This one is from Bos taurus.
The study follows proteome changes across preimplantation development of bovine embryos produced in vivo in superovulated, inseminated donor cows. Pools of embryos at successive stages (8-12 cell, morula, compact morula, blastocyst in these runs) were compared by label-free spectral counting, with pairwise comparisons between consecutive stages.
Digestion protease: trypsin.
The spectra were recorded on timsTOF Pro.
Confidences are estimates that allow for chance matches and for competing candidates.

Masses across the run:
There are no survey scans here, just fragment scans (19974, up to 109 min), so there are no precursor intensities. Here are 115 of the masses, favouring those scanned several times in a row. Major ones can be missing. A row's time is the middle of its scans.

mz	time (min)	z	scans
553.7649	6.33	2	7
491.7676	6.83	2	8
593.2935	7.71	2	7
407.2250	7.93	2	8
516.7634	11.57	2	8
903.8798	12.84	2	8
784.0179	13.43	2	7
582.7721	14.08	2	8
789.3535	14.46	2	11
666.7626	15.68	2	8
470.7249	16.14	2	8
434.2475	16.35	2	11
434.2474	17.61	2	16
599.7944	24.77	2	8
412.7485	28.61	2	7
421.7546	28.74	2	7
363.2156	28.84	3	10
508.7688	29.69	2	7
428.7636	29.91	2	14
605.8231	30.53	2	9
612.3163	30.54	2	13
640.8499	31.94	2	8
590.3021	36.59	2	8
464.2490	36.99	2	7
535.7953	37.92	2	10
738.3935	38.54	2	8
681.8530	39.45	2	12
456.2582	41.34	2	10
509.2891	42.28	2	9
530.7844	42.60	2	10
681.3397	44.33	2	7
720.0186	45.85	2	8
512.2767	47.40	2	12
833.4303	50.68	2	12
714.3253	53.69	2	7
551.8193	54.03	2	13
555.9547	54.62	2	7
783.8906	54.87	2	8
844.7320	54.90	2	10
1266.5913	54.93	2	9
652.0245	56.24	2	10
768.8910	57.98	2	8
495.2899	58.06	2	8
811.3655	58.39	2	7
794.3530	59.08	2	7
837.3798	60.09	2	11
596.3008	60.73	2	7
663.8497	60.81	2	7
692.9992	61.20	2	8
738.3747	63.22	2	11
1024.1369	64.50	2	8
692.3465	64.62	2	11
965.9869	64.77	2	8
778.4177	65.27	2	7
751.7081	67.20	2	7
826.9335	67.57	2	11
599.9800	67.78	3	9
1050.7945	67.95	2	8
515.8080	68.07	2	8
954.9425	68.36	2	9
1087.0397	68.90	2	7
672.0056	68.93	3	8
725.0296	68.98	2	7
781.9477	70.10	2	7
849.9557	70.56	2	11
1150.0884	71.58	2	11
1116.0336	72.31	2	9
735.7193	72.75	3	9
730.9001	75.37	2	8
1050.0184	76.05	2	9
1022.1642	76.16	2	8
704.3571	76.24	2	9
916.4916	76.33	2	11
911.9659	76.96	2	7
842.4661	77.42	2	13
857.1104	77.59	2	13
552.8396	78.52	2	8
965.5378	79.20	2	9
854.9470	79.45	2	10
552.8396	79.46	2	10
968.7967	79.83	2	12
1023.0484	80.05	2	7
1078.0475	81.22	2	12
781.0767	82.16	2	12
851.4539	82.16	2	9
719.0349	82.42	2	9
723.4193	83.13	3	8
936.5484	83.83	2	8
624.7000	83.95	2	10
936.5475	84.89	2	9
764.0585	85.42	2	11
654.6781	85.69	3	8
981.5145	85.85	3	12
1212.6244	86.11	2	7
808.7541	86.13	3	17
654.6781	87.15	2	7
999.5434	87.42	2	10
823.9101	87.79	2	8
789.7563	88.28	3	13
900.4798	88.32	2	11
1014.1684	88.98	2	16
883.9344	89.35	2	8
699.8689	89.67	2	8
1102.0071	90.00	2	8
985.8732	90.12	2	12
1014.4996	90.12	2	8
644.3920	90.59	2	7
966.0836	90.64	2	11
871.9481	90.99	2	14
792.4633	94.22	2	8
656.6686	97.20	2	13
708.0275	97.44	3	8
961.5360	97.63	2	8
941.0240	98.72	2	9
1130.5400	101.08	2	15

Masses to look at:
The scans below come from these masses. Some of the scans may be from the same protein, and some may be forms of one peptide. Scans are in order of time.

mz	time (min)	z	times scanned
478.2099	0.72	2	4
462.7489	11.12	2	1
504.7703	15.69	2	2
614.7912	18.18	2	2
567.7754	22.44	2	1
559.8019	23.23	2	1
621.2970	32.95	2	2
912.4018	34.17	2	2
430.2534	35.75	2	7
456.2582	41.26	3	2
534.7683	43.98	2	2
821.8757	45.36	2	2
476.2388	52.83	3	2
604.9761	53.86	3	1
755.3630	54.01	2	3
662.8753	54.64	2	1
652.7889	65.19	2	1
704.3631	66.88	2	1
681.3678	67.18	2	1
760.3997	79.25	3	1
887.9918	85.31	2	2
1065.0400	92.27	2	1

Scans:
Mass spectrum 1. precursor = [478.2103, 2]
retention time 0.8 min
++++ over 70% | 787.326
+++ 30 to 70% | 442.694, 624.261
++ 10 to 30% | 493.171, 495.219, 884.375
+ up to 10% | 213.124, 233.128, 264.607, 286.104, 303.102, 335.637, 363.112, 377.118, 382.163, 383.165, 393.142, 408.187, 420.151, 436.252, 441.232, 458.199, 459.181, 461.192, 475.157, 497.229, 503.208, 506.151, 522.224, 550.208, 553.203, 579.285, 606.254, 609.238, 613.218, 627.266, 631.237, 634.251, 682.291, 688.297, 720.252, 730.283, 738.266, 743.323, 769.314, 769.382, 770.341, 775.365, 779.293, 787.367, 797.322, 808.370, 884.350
Interpreted peaks: y3+ +C(cam)TK at 408.187 | y4+ +S at 495.219 | y5+ +E at 624.261 | y6+ +Y at 787.326 | y7+ +P at 884.375 | y7++ at 442.694 | y5-H2O+ at 606.254 | y6-H2O+ at 769.314 | internal PYESC(cam)T at 738.266
Top candidate: APYESC(cam)TK 0.99

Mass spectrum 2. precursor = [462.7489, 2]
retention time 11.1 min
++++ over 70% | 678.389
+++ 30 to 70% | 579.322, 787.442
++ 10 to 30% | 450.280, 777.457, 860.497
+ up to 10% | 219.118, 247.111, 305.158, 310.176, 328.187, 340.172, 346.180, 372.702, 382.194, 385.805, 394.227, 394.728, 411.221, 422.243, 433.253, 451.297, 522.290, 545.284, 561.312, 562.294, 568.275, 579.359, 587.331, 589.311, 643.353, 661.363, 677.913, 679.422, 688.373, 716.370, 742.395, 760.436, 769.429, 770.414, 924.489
Interpreted peaks: y3+ +FKR at 450.280 | y4+ +E at 579.322 | y5+ +V at 678.389 | y6+ +V at 777.457 | b2+ +M(ox)V at 247.111 | b3+ +V at 346.180 | y3-NH3+ at 433.253 | y4-H2O+ at 561.312 | y4-NH3+ at 562.294 | y5-NH3+ at 661.363 | y6-NH3+ at 760.436 | b4-CH4SO+ at 411.221 | a2+ at 219.118 | precursor+ at 924.489 | internal VVE-H2O at 310.176 | internal VVE at 328.187
Top candidate: M(ox)VVEFKR 0.99

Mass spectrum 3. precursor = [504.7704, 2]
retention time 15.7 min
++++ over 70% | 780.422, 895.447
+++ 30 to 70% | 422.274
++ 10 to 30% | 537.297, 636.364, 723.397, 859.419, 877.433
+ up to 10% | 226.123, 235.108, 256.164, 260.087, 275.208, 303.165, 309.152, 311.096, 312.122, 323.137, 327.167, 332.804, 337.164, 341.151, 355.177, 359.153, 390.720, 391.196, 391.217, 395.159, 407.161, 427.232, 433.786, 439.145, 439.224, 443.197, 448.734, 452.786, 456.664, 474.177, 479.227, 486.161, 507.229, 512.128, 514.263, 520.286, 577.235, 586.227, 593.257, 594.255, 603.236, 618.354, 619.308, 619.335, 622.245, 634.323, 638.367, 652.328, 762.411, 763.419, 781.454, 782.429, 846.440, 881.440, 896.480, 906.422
Interpreted peaks: y2+ +KK at 275.208 | y6+ at 723.397 | y7+ +G at 780.422 | y7++ at 390.720 | y8+ +D at 895.447 | y5-NH3++ at 303.165 | y7-H2O+ at 762.411 | y8-H2O+ at 877.433 | y8-H2O++ at 439.224 | b6-H2O+ at 603.236
Top candidate: LDGTM(ox)SIKK 0.90

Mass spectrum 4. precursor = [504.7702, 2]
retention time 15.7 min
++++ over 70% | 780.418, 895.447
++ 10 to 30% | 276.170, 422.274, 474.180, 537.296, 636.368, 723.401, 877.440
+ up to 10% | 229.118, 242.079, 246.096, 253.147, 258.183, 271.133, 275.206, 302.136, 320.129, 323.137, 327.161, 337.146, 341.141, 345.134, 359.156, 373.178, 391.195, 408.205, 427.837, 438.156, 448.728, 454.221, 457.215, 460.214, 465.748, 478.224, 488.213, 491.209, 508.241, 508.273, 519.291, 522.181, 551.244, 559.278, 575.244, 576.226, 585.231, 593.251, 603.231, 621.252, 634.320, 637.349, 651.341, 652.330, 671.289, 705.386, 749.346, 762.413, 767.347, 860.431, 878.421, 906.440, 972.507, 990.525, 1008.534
The same precursor as scan 3 and at about the same time. Recurring here: that scan's y2+, y6+, y7+ and y8+.
Interpreted peaks: y2+ +KK at 275.206 | y6+ at 723.401 | y7+ +G at 780.418 | y8+ +D at 895.447 | b2+ +LD at 229.118 | b6+ at 621.252 | y2-NH3+ at 258.183 | y6-H2O+ at 705.386 | y7-H2O+ at 762.413 | y8-H2O+ at 877.440 | y8-NH3+ at 878.421 | b6-H2O+ at 603.231 | precursor+ at 1008.534
Top candidate: LDGTM(ox)SIKK 0.99

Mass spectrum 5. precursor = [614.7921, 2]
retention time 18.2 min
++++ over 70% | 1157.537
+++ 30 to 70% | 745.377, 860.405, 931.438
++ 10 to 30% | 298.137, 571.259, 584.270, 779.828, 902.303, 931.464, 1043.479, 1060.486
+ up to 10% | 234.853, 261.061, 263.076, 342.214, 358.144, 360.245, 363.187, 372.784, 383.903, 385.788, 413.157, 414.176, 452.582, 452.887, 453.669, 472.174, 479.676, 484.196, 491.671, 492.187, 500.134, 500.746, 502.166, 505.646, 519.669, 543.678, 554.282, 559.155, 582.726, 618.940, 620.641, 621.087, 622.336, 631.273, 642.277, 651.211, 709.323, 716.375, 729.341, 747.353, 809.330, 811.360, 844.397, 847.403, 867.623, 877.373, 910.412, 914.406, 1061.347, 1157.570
Interpreted peaks: y6+ at 745.377 | y7+ +D at 860.405 | y8+ +A at 931.438 | y9+ +E at 1060.486 | y10+ +P at 1157.537 | b3+ +APE at 298.137 | b5+ +AD at 484.196 | y3-NH3+ at 342.214 | y8-NH3+ at 914.406
Top candidate: APEADEQELAR 0.99

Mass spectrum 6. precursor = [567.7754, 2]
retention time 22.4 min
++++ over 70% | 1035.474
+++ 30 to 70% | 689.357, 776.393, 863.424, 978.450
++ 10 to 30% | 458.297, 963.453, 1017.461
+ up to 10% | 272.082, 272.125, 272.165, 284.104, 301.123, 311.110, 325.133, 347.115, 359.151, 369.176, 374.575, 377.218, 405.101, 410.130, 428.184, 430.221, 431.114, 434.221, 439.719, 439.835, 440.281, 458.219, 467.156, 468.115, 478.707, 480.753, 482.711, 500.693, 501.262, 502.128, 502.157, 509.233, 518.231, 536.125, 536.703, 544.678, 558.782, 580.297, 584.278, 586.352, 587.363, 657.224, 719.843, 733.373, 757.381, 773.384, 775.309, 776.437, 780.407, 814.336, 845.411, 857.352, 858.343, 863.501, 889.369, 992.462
Interpreted peaks: y4+ at 458.297 | y5+ +Q at 586.352 | y6+ +C at 689.357 | y7+ +S at 776.393 | y8+ +S at 863.424 | y9+ +D at 978.450 | y10+ +G at 1035.474 | y10++ at 518.231 | b3+ +VGD at 272.125 | b4+ +S at 359.151 | y4-H2O+ at 440.281 | y8-H2O+ at 845.411 | y10-H2O+ at 1017.461 | y10-H2O++ at 509.233 | b9-H2O+ at 857.352 | internal GDSS at 347.115
Top candidate: VGDSSCQPTIK 0.99

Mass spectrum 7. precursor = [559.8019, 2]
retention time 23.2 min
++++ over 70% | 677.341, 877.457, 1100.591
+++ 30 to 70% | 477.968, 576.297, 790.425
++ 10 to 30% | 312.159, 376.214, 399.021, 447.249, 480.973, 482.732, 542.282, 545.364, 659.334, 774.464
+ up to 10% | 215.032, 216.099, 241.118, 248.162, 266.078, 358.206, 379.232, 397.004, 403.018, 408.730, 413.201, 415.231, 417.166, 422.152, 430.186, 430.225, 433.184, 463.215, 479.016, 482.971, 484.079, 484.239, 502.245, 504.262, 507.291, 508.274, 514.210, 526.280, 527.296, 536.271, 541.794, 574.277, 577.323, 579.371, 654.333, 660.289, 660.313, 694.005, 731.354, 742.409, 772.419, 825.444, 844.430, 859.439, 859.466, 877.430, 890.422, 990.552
Interpreted peaks: y2+ +TK at 248.162 | y3+ +Q at 376.214 | y4+ +A at 447.249 | y5+ +E at 576.297 | y6+ +T at 677.341 | y7+ +L at 790.425 | y8+ +S at 877.457 | y9+ +L at 990.552 | y3-H2O+ at 358.206 | y4-NH3+ at 430.225 | y6-H2O+ at 659.334 | y6-NH3+ at 660.313 | y7-H2O+ at 772.419 | y8-H2O+ at 859.439 | b3-NH3+ at 312.159 | b5-NH3+ at 526.280 | b6-H2O+ at 654.333
Top candidate: QLSLTEAQTK 0.99

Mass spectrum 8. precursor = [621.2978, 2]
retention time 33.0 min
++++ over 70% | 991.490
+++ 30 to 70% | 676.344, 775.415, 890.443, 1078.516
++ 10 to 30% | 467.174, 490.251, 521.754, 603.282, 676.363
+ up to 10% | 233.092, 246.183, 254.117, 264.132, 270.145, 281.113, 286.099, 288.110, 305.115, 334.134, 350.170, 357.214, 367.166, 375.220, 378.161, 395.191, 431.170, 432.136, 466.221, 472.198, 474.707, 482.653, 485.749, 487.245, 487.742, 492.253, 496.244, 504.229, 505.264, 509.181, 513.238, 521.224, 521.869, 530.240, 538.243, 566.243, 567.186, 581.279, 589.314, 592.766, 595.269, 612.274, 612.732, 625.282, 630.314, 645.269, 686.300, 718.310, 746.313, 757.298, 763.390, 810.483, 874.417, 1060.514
Interpreted peaks: y2+ +VK at 246.183 | y3+ +E at 375.220 | y4+ +D at 490.251 | y5+ +V at 589.314 | y6+ +S at 676.344 | y7+ +V at 775.415 | y8+ +D at 890.443 | y9+ +T at 991.490 | y9++ at 496.244 | y10+ +S at 1078.516 | b4+ at 467.174 | b5+ +V at 566.243 | y3-H2O+ at 357.214 | y9-H2O++ at 487.245 | y9-NH3++ at 487.742 | y10-H2O+ at 1060.514 | b2-H2O+ at 233.092 | b3-H2O+ at 334.134 | a5+ at 538.243
Top candidate: YSTDVSVDEVK 0.99

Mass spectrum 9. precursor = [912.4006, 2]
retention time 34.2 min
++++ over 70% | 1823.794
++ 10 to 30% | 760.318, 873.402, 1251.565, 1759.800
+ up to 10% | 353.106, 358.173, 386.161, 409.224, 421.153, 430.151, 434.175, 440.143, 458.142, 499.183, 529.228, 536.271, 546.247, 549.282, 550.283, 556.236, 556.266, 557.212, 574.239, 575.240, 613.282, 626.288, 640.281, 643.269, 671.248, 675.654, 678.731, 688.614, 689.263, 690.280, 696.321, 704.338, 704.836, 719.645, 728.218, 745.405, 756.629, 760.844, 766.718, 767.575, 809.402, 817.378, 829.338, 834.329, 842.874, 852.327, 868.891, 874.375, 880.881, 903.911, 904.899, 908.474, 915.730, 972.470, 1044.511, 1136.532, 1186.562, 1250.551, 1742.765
Interpreted peaks: y3+ +PHR at 409.224 | y4+ +M(ox) at 556.266 | y5+ +G at 613.282 | y6+ +M(ox) at 760.318 | y7+ +I at 873.402 | y8+ +V at 972.470 | y10+ +DY at 1250.551 | y13++ +NGV at 760.844 | y15++ +SE at 868.891 | b6+ at 574.239 | b7+ +D at 689.263 | b8+ +Y at 852.327 | y5-CH4SO+ at 549.282 | y6-CH4SO+ at 696.321 | y7-CH4SO+ at 809.402 | y8-CH4SO+ at 908.474 | y10-CH4SO+ at 1186.562 | b5-NH3+ at 458.142 | b6-H2O+ at 556.236 | b6-NH3+ at 557.212 | b7-H2O+ at 671.248 | b8-H2O+ at 834.329 | a6+ at 546.247 | precursor+ at 1823.794 | internal NGVD at 386.161
Top candidate: SSENGVDYVIM(ox)GM(ox)PHR 0.99

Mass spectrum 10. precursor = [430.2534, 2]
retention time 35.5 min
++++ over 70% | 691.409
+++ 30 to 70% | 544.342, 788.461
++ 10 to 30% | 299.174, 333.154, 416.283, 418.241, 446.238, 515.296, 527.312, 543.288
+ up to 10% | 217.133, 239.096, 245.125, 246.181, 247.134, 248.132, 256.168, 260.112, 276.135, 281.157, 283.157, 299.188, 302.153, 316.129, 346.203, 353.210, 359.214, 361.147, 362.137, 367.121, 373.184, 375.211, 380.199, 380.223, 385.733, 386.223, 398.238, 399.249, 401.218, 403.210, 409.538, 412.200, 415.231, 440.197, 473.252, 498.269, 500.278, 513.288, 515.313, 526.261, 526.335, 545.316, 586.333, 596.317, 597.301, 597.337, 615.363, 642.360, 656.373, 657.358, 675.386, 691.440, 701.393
Interpreted peaks: y2+ +VK at 246.181 | y4+ +GL at 416.283 | y5+ +Q at 544.342 | y6+ +F at 691.409 | y7+ +P at 788.461 | y5-NH3+ at 527.312 | y7-NH3++ at 386.223 | b6-H2O+ at 596.317 | b6-NH3+ at 597.301 | internal PF-CO at 217.133 | internal PF at 245.125 | internal FQG at 333.154 | internal PFQ at 373.184 | internal QGLV at 398.238 | internal FQGL at 446.238 | internal PFQGL at 543.288 | internal PFQGLV at 642.360
Top candidate: APFQGLVK 0.99

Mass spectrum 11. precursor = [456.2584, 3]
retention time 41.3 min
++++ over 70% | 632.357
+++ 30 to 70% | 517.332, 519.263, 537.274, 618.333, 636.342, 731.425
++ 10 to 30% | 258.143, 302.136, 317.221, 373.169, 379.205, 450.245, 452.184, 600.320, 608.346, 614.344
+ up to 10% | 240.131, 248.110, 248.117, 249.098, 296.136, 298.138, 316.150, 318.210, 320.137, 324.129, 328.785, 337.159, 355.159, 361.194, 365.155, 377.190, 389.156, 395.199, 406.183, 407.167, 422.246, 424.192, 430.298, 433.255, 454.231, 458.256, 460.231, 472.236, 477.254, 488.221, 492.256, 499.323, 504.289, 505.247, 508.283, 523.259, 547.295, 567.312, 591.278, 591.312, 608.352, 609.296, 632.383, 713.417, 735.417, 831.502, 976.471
Interpreted peaks: y3+ +GLK at 317.221 | y4+ +L at 430.298 | y5+ +S at 517.332 | y6+ +D at 632.357 | y7+ +V at 731.425 | b3+ +IQH at 379.205 | b4+ +A at 450.245 | b5+ +S at 537.274 | b6+ +V at 636.342 | b7+ +V at 735.417 | y5-H2O+ at 499.323 | y6-H2O+ at 614.344 | y7-H2O+ at 713.417 | b3-H2O+ at 361.194 | b5-H2O+ at 519.263 | b6-H2O+ at 618.333 | b9-H2O++ at 460.231 | a4+ at 422.246 | a6+ at 608.346 | internal ASV-H2O at 240.131 | internal ASV at 258.143 | internal HAS at 296.136 | internal DSL-H2O at 298.138 | internal DSL at 316.150 | internal QHA at 337.159 | internal DSLG at 373.169 | internal HASV at 395.199 | internal QHAS at 424.192
Top candidate: IQHASVVDSLGLK 0.99

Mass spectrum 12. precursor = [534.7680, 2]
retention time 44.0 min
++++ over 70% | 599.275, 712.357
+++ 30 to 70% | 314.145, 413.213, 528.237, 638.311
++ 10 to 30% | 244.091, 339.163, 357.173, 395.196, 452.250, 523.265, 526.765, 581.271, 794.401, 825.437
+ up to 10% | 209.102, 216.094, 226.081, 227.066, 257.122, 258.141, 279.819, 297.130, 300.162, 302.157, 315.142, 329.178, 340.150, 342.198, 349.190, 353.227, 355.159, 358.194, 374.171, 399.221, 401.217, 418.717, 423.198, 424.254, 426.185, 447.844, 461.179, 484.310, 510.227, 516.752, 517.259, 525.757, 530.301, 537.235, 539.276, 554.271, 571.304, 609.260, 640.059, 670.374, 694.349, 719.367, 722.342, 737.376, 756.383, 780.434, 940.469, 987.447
Interpreted peaks: y2+ +TH at 257.122 | y3+ +G at 314.145 | y4+ +V at 413.213 | y5+ +D at 528.237 | y6+ +A at 599.275 | y7+ +L at 712.357 | y8+ +L at 825.437 | y9+ +D at 940.469 | b2+ +QD at 244.091 | b3+ +L at 357.173 | y4-H2O+ at 395.196 | y5-H2O+ at 510.227 | y6-H2O+ at 581.271 | y7-H2O+ at 694.349 | b2-H2O+ at 226.081 | b2-NH3+ at 227.066 | b3-H2O+ at 339.163 | b3-NH3+ at 340.150 | b4-H2O+ at 452.250 | b6-H2O+ at 638.311 | b7-H2O+ at 737.376 | b8-H2O+ at 794.401 | a2+ at 216.094 | a3+ at 329.178 | precursor-H2O++ at 525.757 | internal VGT at 258.141 | internal DLL at 342.198 | internal LADV at 399.221
Top candidate: QDLLADVGTH 0.99

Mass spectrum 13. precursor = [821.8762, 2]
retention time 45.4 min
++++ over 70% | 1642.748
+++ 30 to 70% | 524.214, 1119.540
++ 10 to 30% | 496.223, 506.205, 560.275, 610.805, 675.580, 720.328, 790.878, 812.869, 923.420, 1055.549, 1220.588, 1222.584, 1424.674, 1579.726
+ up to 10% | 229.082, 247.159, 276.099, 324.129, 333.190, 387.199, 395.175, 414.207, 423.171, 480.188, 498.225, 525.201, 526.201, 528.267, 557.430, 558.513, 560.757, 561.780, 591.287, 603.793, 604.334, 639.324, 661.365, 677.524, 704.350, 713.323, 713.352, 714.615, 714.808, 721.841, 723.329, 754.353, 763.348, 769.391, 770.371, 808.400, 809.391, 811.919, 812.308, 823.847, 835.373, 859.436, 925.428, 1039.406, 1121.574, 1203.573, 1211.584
Interpreted peaks: y3+ +SAR at 333.190 | y6+ +SLA at 604.334 | y7+ +G at 661.365 | y8+ +M(ox) at 808.400 | y9+ +D at 923.420 | y11+ +PV at 1119.540 | y11++ at 560.275 | y12+ +T at 1220.588 | y12++ at 610.805 | y14+ +GF at 1424.674 | b3+ +AM(ox)G at 276.099 | b4+ +F at 423.171 | b5+ +T at 524.214 | b7+ +PV at 720.328 | b8+ +D at 835.373 | b10+ +M(ox)G at 1039.406 | y4-NH3+ at 387.199 | y11-CH4SO+ at 1055.549 | y12-NH3+ at 1203.573 | b5-H2O+ at 506.205 | a4+ at 395.175 | a5+ at 496.223 | precursor-H2O++ at 812.869 | precursor+ at 1642.748
Top candidate: AM(ox)GFTPVDM(ox)GSLASAR 0.99

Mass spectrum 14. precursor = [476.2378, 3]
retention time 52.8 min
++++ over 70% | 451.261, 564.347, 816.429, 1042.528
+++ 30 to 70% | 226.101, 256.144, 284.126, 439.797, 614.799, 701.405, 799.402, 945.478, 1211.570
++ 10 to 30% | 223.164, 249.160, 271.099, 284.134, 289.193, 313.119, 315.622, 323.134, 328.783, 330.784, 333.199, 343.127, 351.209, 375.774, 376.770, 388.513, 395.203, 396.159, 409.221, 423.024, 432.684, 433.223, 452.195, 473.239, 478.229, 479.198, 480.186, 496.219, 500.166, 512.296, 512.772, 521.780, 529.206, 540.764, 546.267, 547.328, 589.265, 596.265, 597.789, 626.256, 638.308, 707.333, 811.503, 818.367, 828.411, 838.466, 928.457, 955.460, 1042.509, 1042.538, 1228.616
Interpreted peaks: y3+ +YLR at 451.261 | y4+ +I at 564.347 | y5+ +H at 701.405 | y5++ at 351.209 | y6+ +D at 816.429 | y7+ +E at 945.478 | y7++ at 473.239 | y8+ +P at 1042.528 | y8++ at 521.780 | y9+ +W at 1228.616 | y9++ at 614.799 | y4-NH3+ at 547.328 | y6-NH3+ at 799.402 | y7-NH3+ at 928.457 | y8-H2O++ at 512.772 | y9-NH3+ at 1211.570
Top candidate: TPWPEDHIYLR 0.99

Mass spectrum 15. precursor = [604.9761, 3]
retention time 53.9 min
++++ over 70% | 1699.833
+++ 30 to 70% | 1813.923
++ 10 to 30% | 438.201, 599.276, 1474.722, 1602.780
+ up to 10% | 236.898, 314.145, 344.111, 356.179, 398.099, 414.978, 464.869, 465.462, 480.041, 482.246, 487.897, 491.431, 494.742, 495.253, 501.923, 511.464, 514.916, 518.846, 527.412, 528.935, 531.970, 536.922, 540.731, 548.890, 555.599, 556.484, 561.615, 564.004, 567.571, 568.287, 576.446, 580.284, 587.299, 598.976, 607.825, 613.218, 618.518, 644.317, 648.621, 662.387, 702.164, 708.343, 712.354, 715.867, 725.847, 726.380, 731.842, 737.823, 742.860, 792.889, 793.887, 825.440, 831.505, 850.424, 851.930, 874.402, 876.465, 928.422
Relative to scan 12, this peptide measures about 744.39 Da heavier. Shared peaks include scan 12's y3+, y6+, y7+ and y8+.
Interpreted peaks: y3+ +GTH at 314.145 | y6+ +ADV at 599.276 | y7+ +L at 712.354 | y8+ +L at 825.440 | y13+ at 1474.722 | y14+ +Q at 1602.780 | y15+ +P at 1699.833 | y15++ at 850.424 | b8++ at 494.742 | b10++ +LL at 607.825 | y14-H2O++ at 792.889 | precursor-H2O+++ at 598.976
Top candidate: LPQSYRQDLLADVGTH 0.90

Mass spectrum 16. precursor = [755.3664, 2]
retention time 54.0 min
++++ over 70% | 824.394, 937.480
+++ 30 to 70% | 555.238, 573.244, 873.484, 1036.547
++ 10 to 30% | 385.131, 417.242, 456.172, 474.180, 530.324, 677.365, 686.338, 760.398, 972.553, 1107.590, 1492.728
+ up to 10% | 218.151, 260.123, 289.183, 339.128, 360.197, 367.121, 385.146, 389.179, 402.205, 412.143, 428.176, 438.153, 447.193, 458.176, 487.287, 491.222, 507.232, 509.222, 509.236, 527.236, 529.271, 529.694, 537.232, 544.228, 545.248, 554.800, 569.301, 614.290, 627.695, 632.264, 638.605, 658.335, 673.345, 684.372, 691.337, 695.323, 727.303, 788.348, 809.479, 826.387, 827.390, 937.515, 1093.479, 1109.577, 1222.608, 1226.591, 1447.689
Interpreted peaks: y2+ +AK at 218.151 | y3+ +A at 289.183 | y4+ +Q at 417.242 | y5+ +L at 530.324 | y6+ +M(ox) at 677.365 | y7+ +M(ox) at 824.394 | y8+ +I at 937.480 | y9+ +V at 1036.547 | y10+ +A at 1107.590 | y11+ +D at 1222.608 | b5+ at 474.180 | b6+ +V at 573.244 | b7+ +I at 686.338 | b10+ +M(ox)M(ox)L at 1093.479 | y7-CH4SO+ at 760.398 | y8-CH4SO+ at 873.484 | y9-CH4SO+ at 972.553 | b4-H2O+ at 385.131 | b5-H2O+ at 456.172 | b6-H2O+ at 555.238 | a3+ at 260.123 | a7+ at 658.335
Top candidate: EGTDAVIM(ox)M(ox)LQAAK 0.99

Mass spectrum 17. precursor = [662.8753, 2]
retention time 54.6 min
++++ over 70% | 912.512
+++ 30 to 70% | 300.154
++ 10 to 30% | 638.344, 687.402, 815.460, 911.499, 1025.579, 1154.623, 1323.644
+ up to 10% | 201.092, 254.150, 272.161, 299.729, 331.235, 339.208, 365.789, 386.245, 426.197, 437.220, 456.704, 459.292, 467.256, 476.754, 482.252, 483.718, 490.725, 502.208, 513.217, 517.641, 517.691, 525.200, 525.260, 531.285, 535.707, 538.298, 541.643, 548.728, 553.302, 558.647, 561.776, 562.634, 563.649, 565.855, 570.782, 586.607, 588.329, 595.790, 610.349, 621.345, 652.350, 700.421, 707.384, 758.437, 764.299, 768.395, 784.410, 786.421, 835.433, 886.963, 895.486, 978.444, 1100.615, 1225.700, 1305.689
Interpreted peaks: y4+ at 459.292 | y5+ +E at 588.329 | y6+ +V at 687.402 | y7+ +A at 758.437 | y8+ +G at 815.460 | y9+ +P at 912.512 | y10+ +L at 1025.579 | y11+ +E at 1154.623 | y12+ +A at 1225.700 | b3+ +VAE at 300.154 | b7+ at 638.344 | y9-NH3+ at 895.486 | a3+ at 272.161 | a7+ at 610.349
Top candidate: VAELPGAVEALQK 0.99

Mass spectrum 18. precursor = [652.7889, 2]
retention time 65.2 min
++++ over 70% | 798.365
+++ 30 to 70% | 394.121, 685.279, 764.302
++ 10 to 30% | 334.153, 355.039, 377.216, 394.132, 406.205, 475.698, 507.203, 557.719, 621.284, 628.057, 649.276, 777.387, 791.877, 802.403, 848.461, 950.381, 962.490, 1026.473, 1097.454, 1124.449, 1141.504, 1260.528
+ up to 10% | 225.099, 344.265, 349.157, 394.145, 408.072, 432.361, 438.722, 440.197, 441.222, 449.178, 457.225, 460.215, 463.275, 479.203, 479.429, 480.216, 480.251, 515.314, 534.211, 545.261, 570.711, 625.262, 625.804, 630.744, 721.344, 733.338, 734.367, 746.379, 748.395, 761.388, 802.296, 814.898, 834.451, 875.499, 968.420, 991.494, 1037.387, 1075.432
Interpreted peaks: y5+ at 685.279 | y6+ +I at 798.365 | y8+ +DL at 1026.473 | y9+ +D at 1141.504 | b3+ +YDD at 394.121 | b4+ +L at 507.203 | y3-CH4SO+ at 377.216 | y5-CH4SO+ at 621.284 | y6-CH4SO+ at 734.367 | internal DDLI at 457.225
Top candidate: YDDLIDEFM(ox)K 0.99

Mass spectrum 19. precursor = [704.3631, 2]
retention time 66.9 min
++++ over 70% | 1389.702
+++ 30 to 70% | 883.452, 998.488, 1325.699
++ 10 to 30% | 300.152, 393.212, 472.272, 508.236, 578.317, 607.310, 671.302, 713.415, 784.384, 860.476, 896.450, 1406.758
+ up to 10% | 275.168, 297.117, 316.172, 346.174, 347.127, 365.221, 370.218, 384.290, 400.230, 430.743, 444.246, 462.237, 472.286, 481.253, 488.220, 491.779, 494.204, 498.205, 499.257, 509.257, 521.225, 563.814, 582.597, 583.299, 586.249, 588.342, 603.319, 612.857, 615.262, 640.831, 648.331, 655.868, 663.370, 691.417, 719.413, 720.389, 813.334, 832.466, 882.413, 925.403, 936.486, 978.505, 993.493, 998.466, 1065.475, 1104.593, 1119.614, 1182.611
Interpreted peaks: y3+ +VM(ox)K at 393.212 | y4+ +D at 508.236 | y5+ +Y at 671.302 | y6+ +L at 784.384 | y7+ +V at 883.452 | y8+ +D at 998.488 | y10+ +AL at 1182.611 | y10-NH3++ at 583.299 | b6-NH3+ at 607.310 | b7-H2O+ at 719.413 | b7-NH3+ at 720.389 | b9-NH3+ at 998.466 | internal ALD at 300.152
Top candidate: QPALDVLYDVM(ox)K 0.99

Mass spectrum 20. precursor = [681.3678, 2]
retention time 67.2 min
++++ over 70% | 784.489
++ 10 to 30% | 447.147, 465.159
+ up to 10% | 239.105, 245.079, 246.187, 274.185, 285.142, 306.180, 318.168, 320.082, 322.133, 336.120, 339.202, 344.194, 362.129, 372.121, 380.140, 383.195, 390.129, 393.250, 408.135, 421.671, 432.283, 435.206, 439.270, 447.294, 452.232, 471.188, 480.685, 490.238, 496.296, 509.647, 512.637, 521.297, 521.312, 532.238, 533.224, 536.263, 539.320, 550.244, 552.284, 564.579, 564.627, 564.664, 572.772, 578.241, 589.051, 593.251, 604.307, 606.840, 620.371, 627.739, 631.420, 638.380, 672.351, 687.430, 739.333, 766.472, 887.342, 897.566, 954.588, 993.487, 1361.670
Interpreted peaks: y7+ at 687.430 | y8+ +P at 784.489 | y9+ +I at 897.566 | y10+ +G at 954.588 | b2+ +ED at 245.079 | b3+ +Y at 408.135 | b4+ +G at 465.159 | b5+ +I at 578.241 | y8-H2O+ at 766.472 | b3-H2O+ at 390.129 | b4-H2O+ at 447.147 | a3+ at 380.140 | a5+ at 550.244 | precursor-H2O++ at 672.351 | internal IPGA at 339.202
Top candidate: EDYGIPGALVTVK 0.90

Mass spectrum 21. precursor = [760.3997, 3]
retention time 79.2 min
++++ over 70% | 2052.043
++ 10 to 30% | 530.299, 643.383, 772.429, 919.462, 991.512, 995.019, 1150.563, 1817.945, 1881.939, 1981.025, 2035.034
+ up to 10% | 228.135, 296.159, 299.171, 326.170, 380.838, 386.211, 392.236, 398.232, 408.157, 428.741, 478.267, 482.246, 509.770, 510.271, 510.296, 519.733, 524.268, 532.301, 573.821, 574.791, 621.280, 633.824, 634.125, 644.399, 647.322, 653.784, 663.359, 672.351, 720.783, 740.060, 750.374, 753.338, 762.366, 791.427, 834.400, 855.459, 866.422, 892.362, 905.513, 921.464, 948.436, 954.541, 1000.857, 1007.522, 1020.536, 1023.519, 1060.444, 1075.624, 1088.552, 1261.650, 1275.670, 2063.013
Interpreted peaks: y5+ at 530.299 | y6+ +I at 643.383 | y7+ +E at 772.429 | y8+ +M(ox) at 919.462 | y9++ +V at 509.770 | y12+ +SGI at 1275.670 | y17+ at 1881.939 | y18+ +V at 1981.025 | y19+ +A at 2052.043 | b2+ +NI at 228.135 | b3+ +A at 299.171 | b4+ +V at 398.232 | b11++ at 574.791 | b12+ +I at 1261.650 | y8-CH4SO+ at 855.459 | y17-CH4SO+ at 1817.945 | y19-NH3+ at 2035.034 | b13-NH3++ at 672.351
Top candidate: NIAVNQLHNSGIVM(ox)EIANGLR 0.99

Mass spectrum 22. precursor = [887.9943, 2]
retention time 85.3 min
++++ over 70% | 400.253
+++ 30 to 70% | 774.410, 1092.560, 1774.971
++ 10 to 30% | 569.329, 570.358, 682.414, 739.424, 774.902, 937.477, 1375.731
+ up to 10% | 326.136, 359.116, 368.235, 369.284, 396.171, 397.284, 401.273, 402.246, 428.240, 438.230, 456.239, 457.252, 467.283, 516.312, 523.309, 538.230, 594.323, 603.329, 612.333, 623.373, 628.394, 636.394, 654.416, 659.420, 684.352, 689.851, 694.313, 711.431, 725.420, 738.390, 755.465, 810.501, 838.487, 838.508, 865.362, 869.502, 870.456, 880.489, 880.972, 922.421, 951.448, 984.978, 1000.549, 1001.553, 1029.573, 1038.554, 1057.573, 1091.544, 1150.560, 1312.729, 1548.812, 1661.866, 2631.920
Interpreted peaks: y4+ at 400.253 | y6+ +GI at 570.358 | y8+ +GM(ox) at 774.410 | y9+ +Y at 937.477 | y14++ at 689.851 | y16+ +GL at 1548.812 | y16++ at 774.902 | y17+ +L at 1661.866 | b4+ at 397.284 | b6+ +GD at 569.329 | b7+ +L at 682.414 | b8+ +G at 739.424 | b9+ +V at 838.508 | b10+ +Y at 1001.553 | b14+ at 1375.731 | y11-CH4SO+ at 1029.573 | a4+ at 369.284 | a7+ at 654.416 | a8+ at 711.431 | a9+ at 810.501 | precursor+ at 1774.971
Top candidate: ILGLGDLGVYGM(ox)GIPVGK 0.99

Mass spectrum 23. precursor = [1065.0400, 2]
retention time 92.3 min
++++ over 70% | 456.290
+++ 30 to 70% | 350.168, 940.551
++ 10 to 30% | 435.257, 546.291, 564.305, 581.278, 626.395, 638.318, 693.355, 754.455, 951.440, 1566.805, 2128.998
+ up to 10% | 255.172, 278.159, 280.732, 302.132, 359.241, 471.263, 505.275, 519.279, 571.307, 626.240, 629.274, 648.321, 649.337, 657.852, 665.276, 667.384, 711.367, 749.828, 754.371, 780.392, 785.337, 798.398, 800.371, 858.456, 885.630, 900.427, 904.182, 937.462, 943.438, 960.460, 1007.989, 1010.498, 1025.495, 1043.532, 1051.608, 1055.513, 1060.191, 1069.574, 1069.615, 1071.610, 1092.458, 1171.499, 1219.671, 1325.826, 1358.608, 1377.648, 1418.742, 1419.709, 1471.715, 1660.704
Interpreted peaks: y3+ +ALR at 359.241 | y4+ +P at 456.290 | y6+ +GL at 626.395 | y7+ +Q at 754.455 | y9+ +SV at 940.551 | y10+ +E at 1069.615 | y13+ +SDF at 1418.742 | b3+ +SVY at 350.168 | b5+ +IT at 564.305 | b6+ +F at 711.367 | b7+ +S at 798.398 | b5-H2O+ at 546.291 | b6-H2O+ at 693.355 | b7-H2O+ at 780.392
Top candidate: SVYITFSDFESVQGLPALR 0.99

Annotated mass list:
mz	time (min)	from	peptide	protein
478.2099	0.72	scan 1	APYESC(cam)TK	ZP2
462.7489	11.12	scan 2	M(ox)VVEFKR	ZP2
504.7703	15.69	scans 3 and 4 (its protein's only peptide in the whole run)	LDGTM(ox)SIKK	RAD54L (rests on one peptide)
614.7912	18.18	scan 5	APEADEQELAR	AP3D1
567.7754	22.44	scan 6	VGDSSCQPTIK	ZP2
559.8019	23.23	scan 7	QLSLTEAQTK	RRBP1
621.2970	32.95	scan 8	YSTDVSVDEVK	GLUD1
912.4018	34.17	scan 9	SSENGVDYVIM(ox)GM(ox)PHR	OGDH
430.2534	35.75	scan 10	APFQGLVK	ZP2
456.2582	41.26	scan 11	IQHASVVDSLGLK	ZP2
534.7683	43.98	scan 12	QDLLADVGTH	FAM151A
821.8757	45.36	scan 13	AM(ox)GFTPVDM(ox)GSLASAR	STEAP3
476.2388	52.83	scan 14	TPWPEDHIYLR	NLRP13
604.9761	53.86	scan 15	LPQSYRQDLLADVGTH	FAM151A
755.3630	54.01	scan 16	EGTDAVIM(ox)M(ox)LQAAK	IARS2
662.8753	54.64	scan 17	VAELPGAVEALQK	CKAP4
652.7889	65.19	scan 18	YDDLIDEFM(ox)K	ME2
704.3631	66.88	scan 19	QPALDVLYDVM(ox)K	EIF3A
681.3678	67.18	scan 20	EDYGIPGALVTVK	Heterogeneous nuclear ribonucleoproteins A2/B1 (A0A3Q1NDV9)
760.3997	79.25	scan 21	NIAVNQLHNSGIVM(ox)EIANGLR	ZP2
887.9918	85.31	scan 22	ILGLGDLGVYGM(ox)GIPVGK	ME2
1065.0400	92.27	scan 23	SVYITFSDFESVQGLPALR	SCARB2

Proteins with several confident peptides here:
- Scans 1, 2, 6, 10, 11 and 21: 6 peptides of Zona pellucida sperm-binding protein 2 (ZP2, Q9BH10). These scans cover residues 56-62, 68-80, 97-104, 288-308 and 393-411 of its 713 residues.
- Scans 12 and 15: 2 peptides of Protein FAM151A (FAM151A, F1N3E9). These scans cover residues 571-586 of its 586 residues.
- Scans 18 and 22: 2 peptides of Malic enzyme (ME2, A0A3Q1MWG7). These scans cover residues 203-220 and 268-277 of its 621 residues.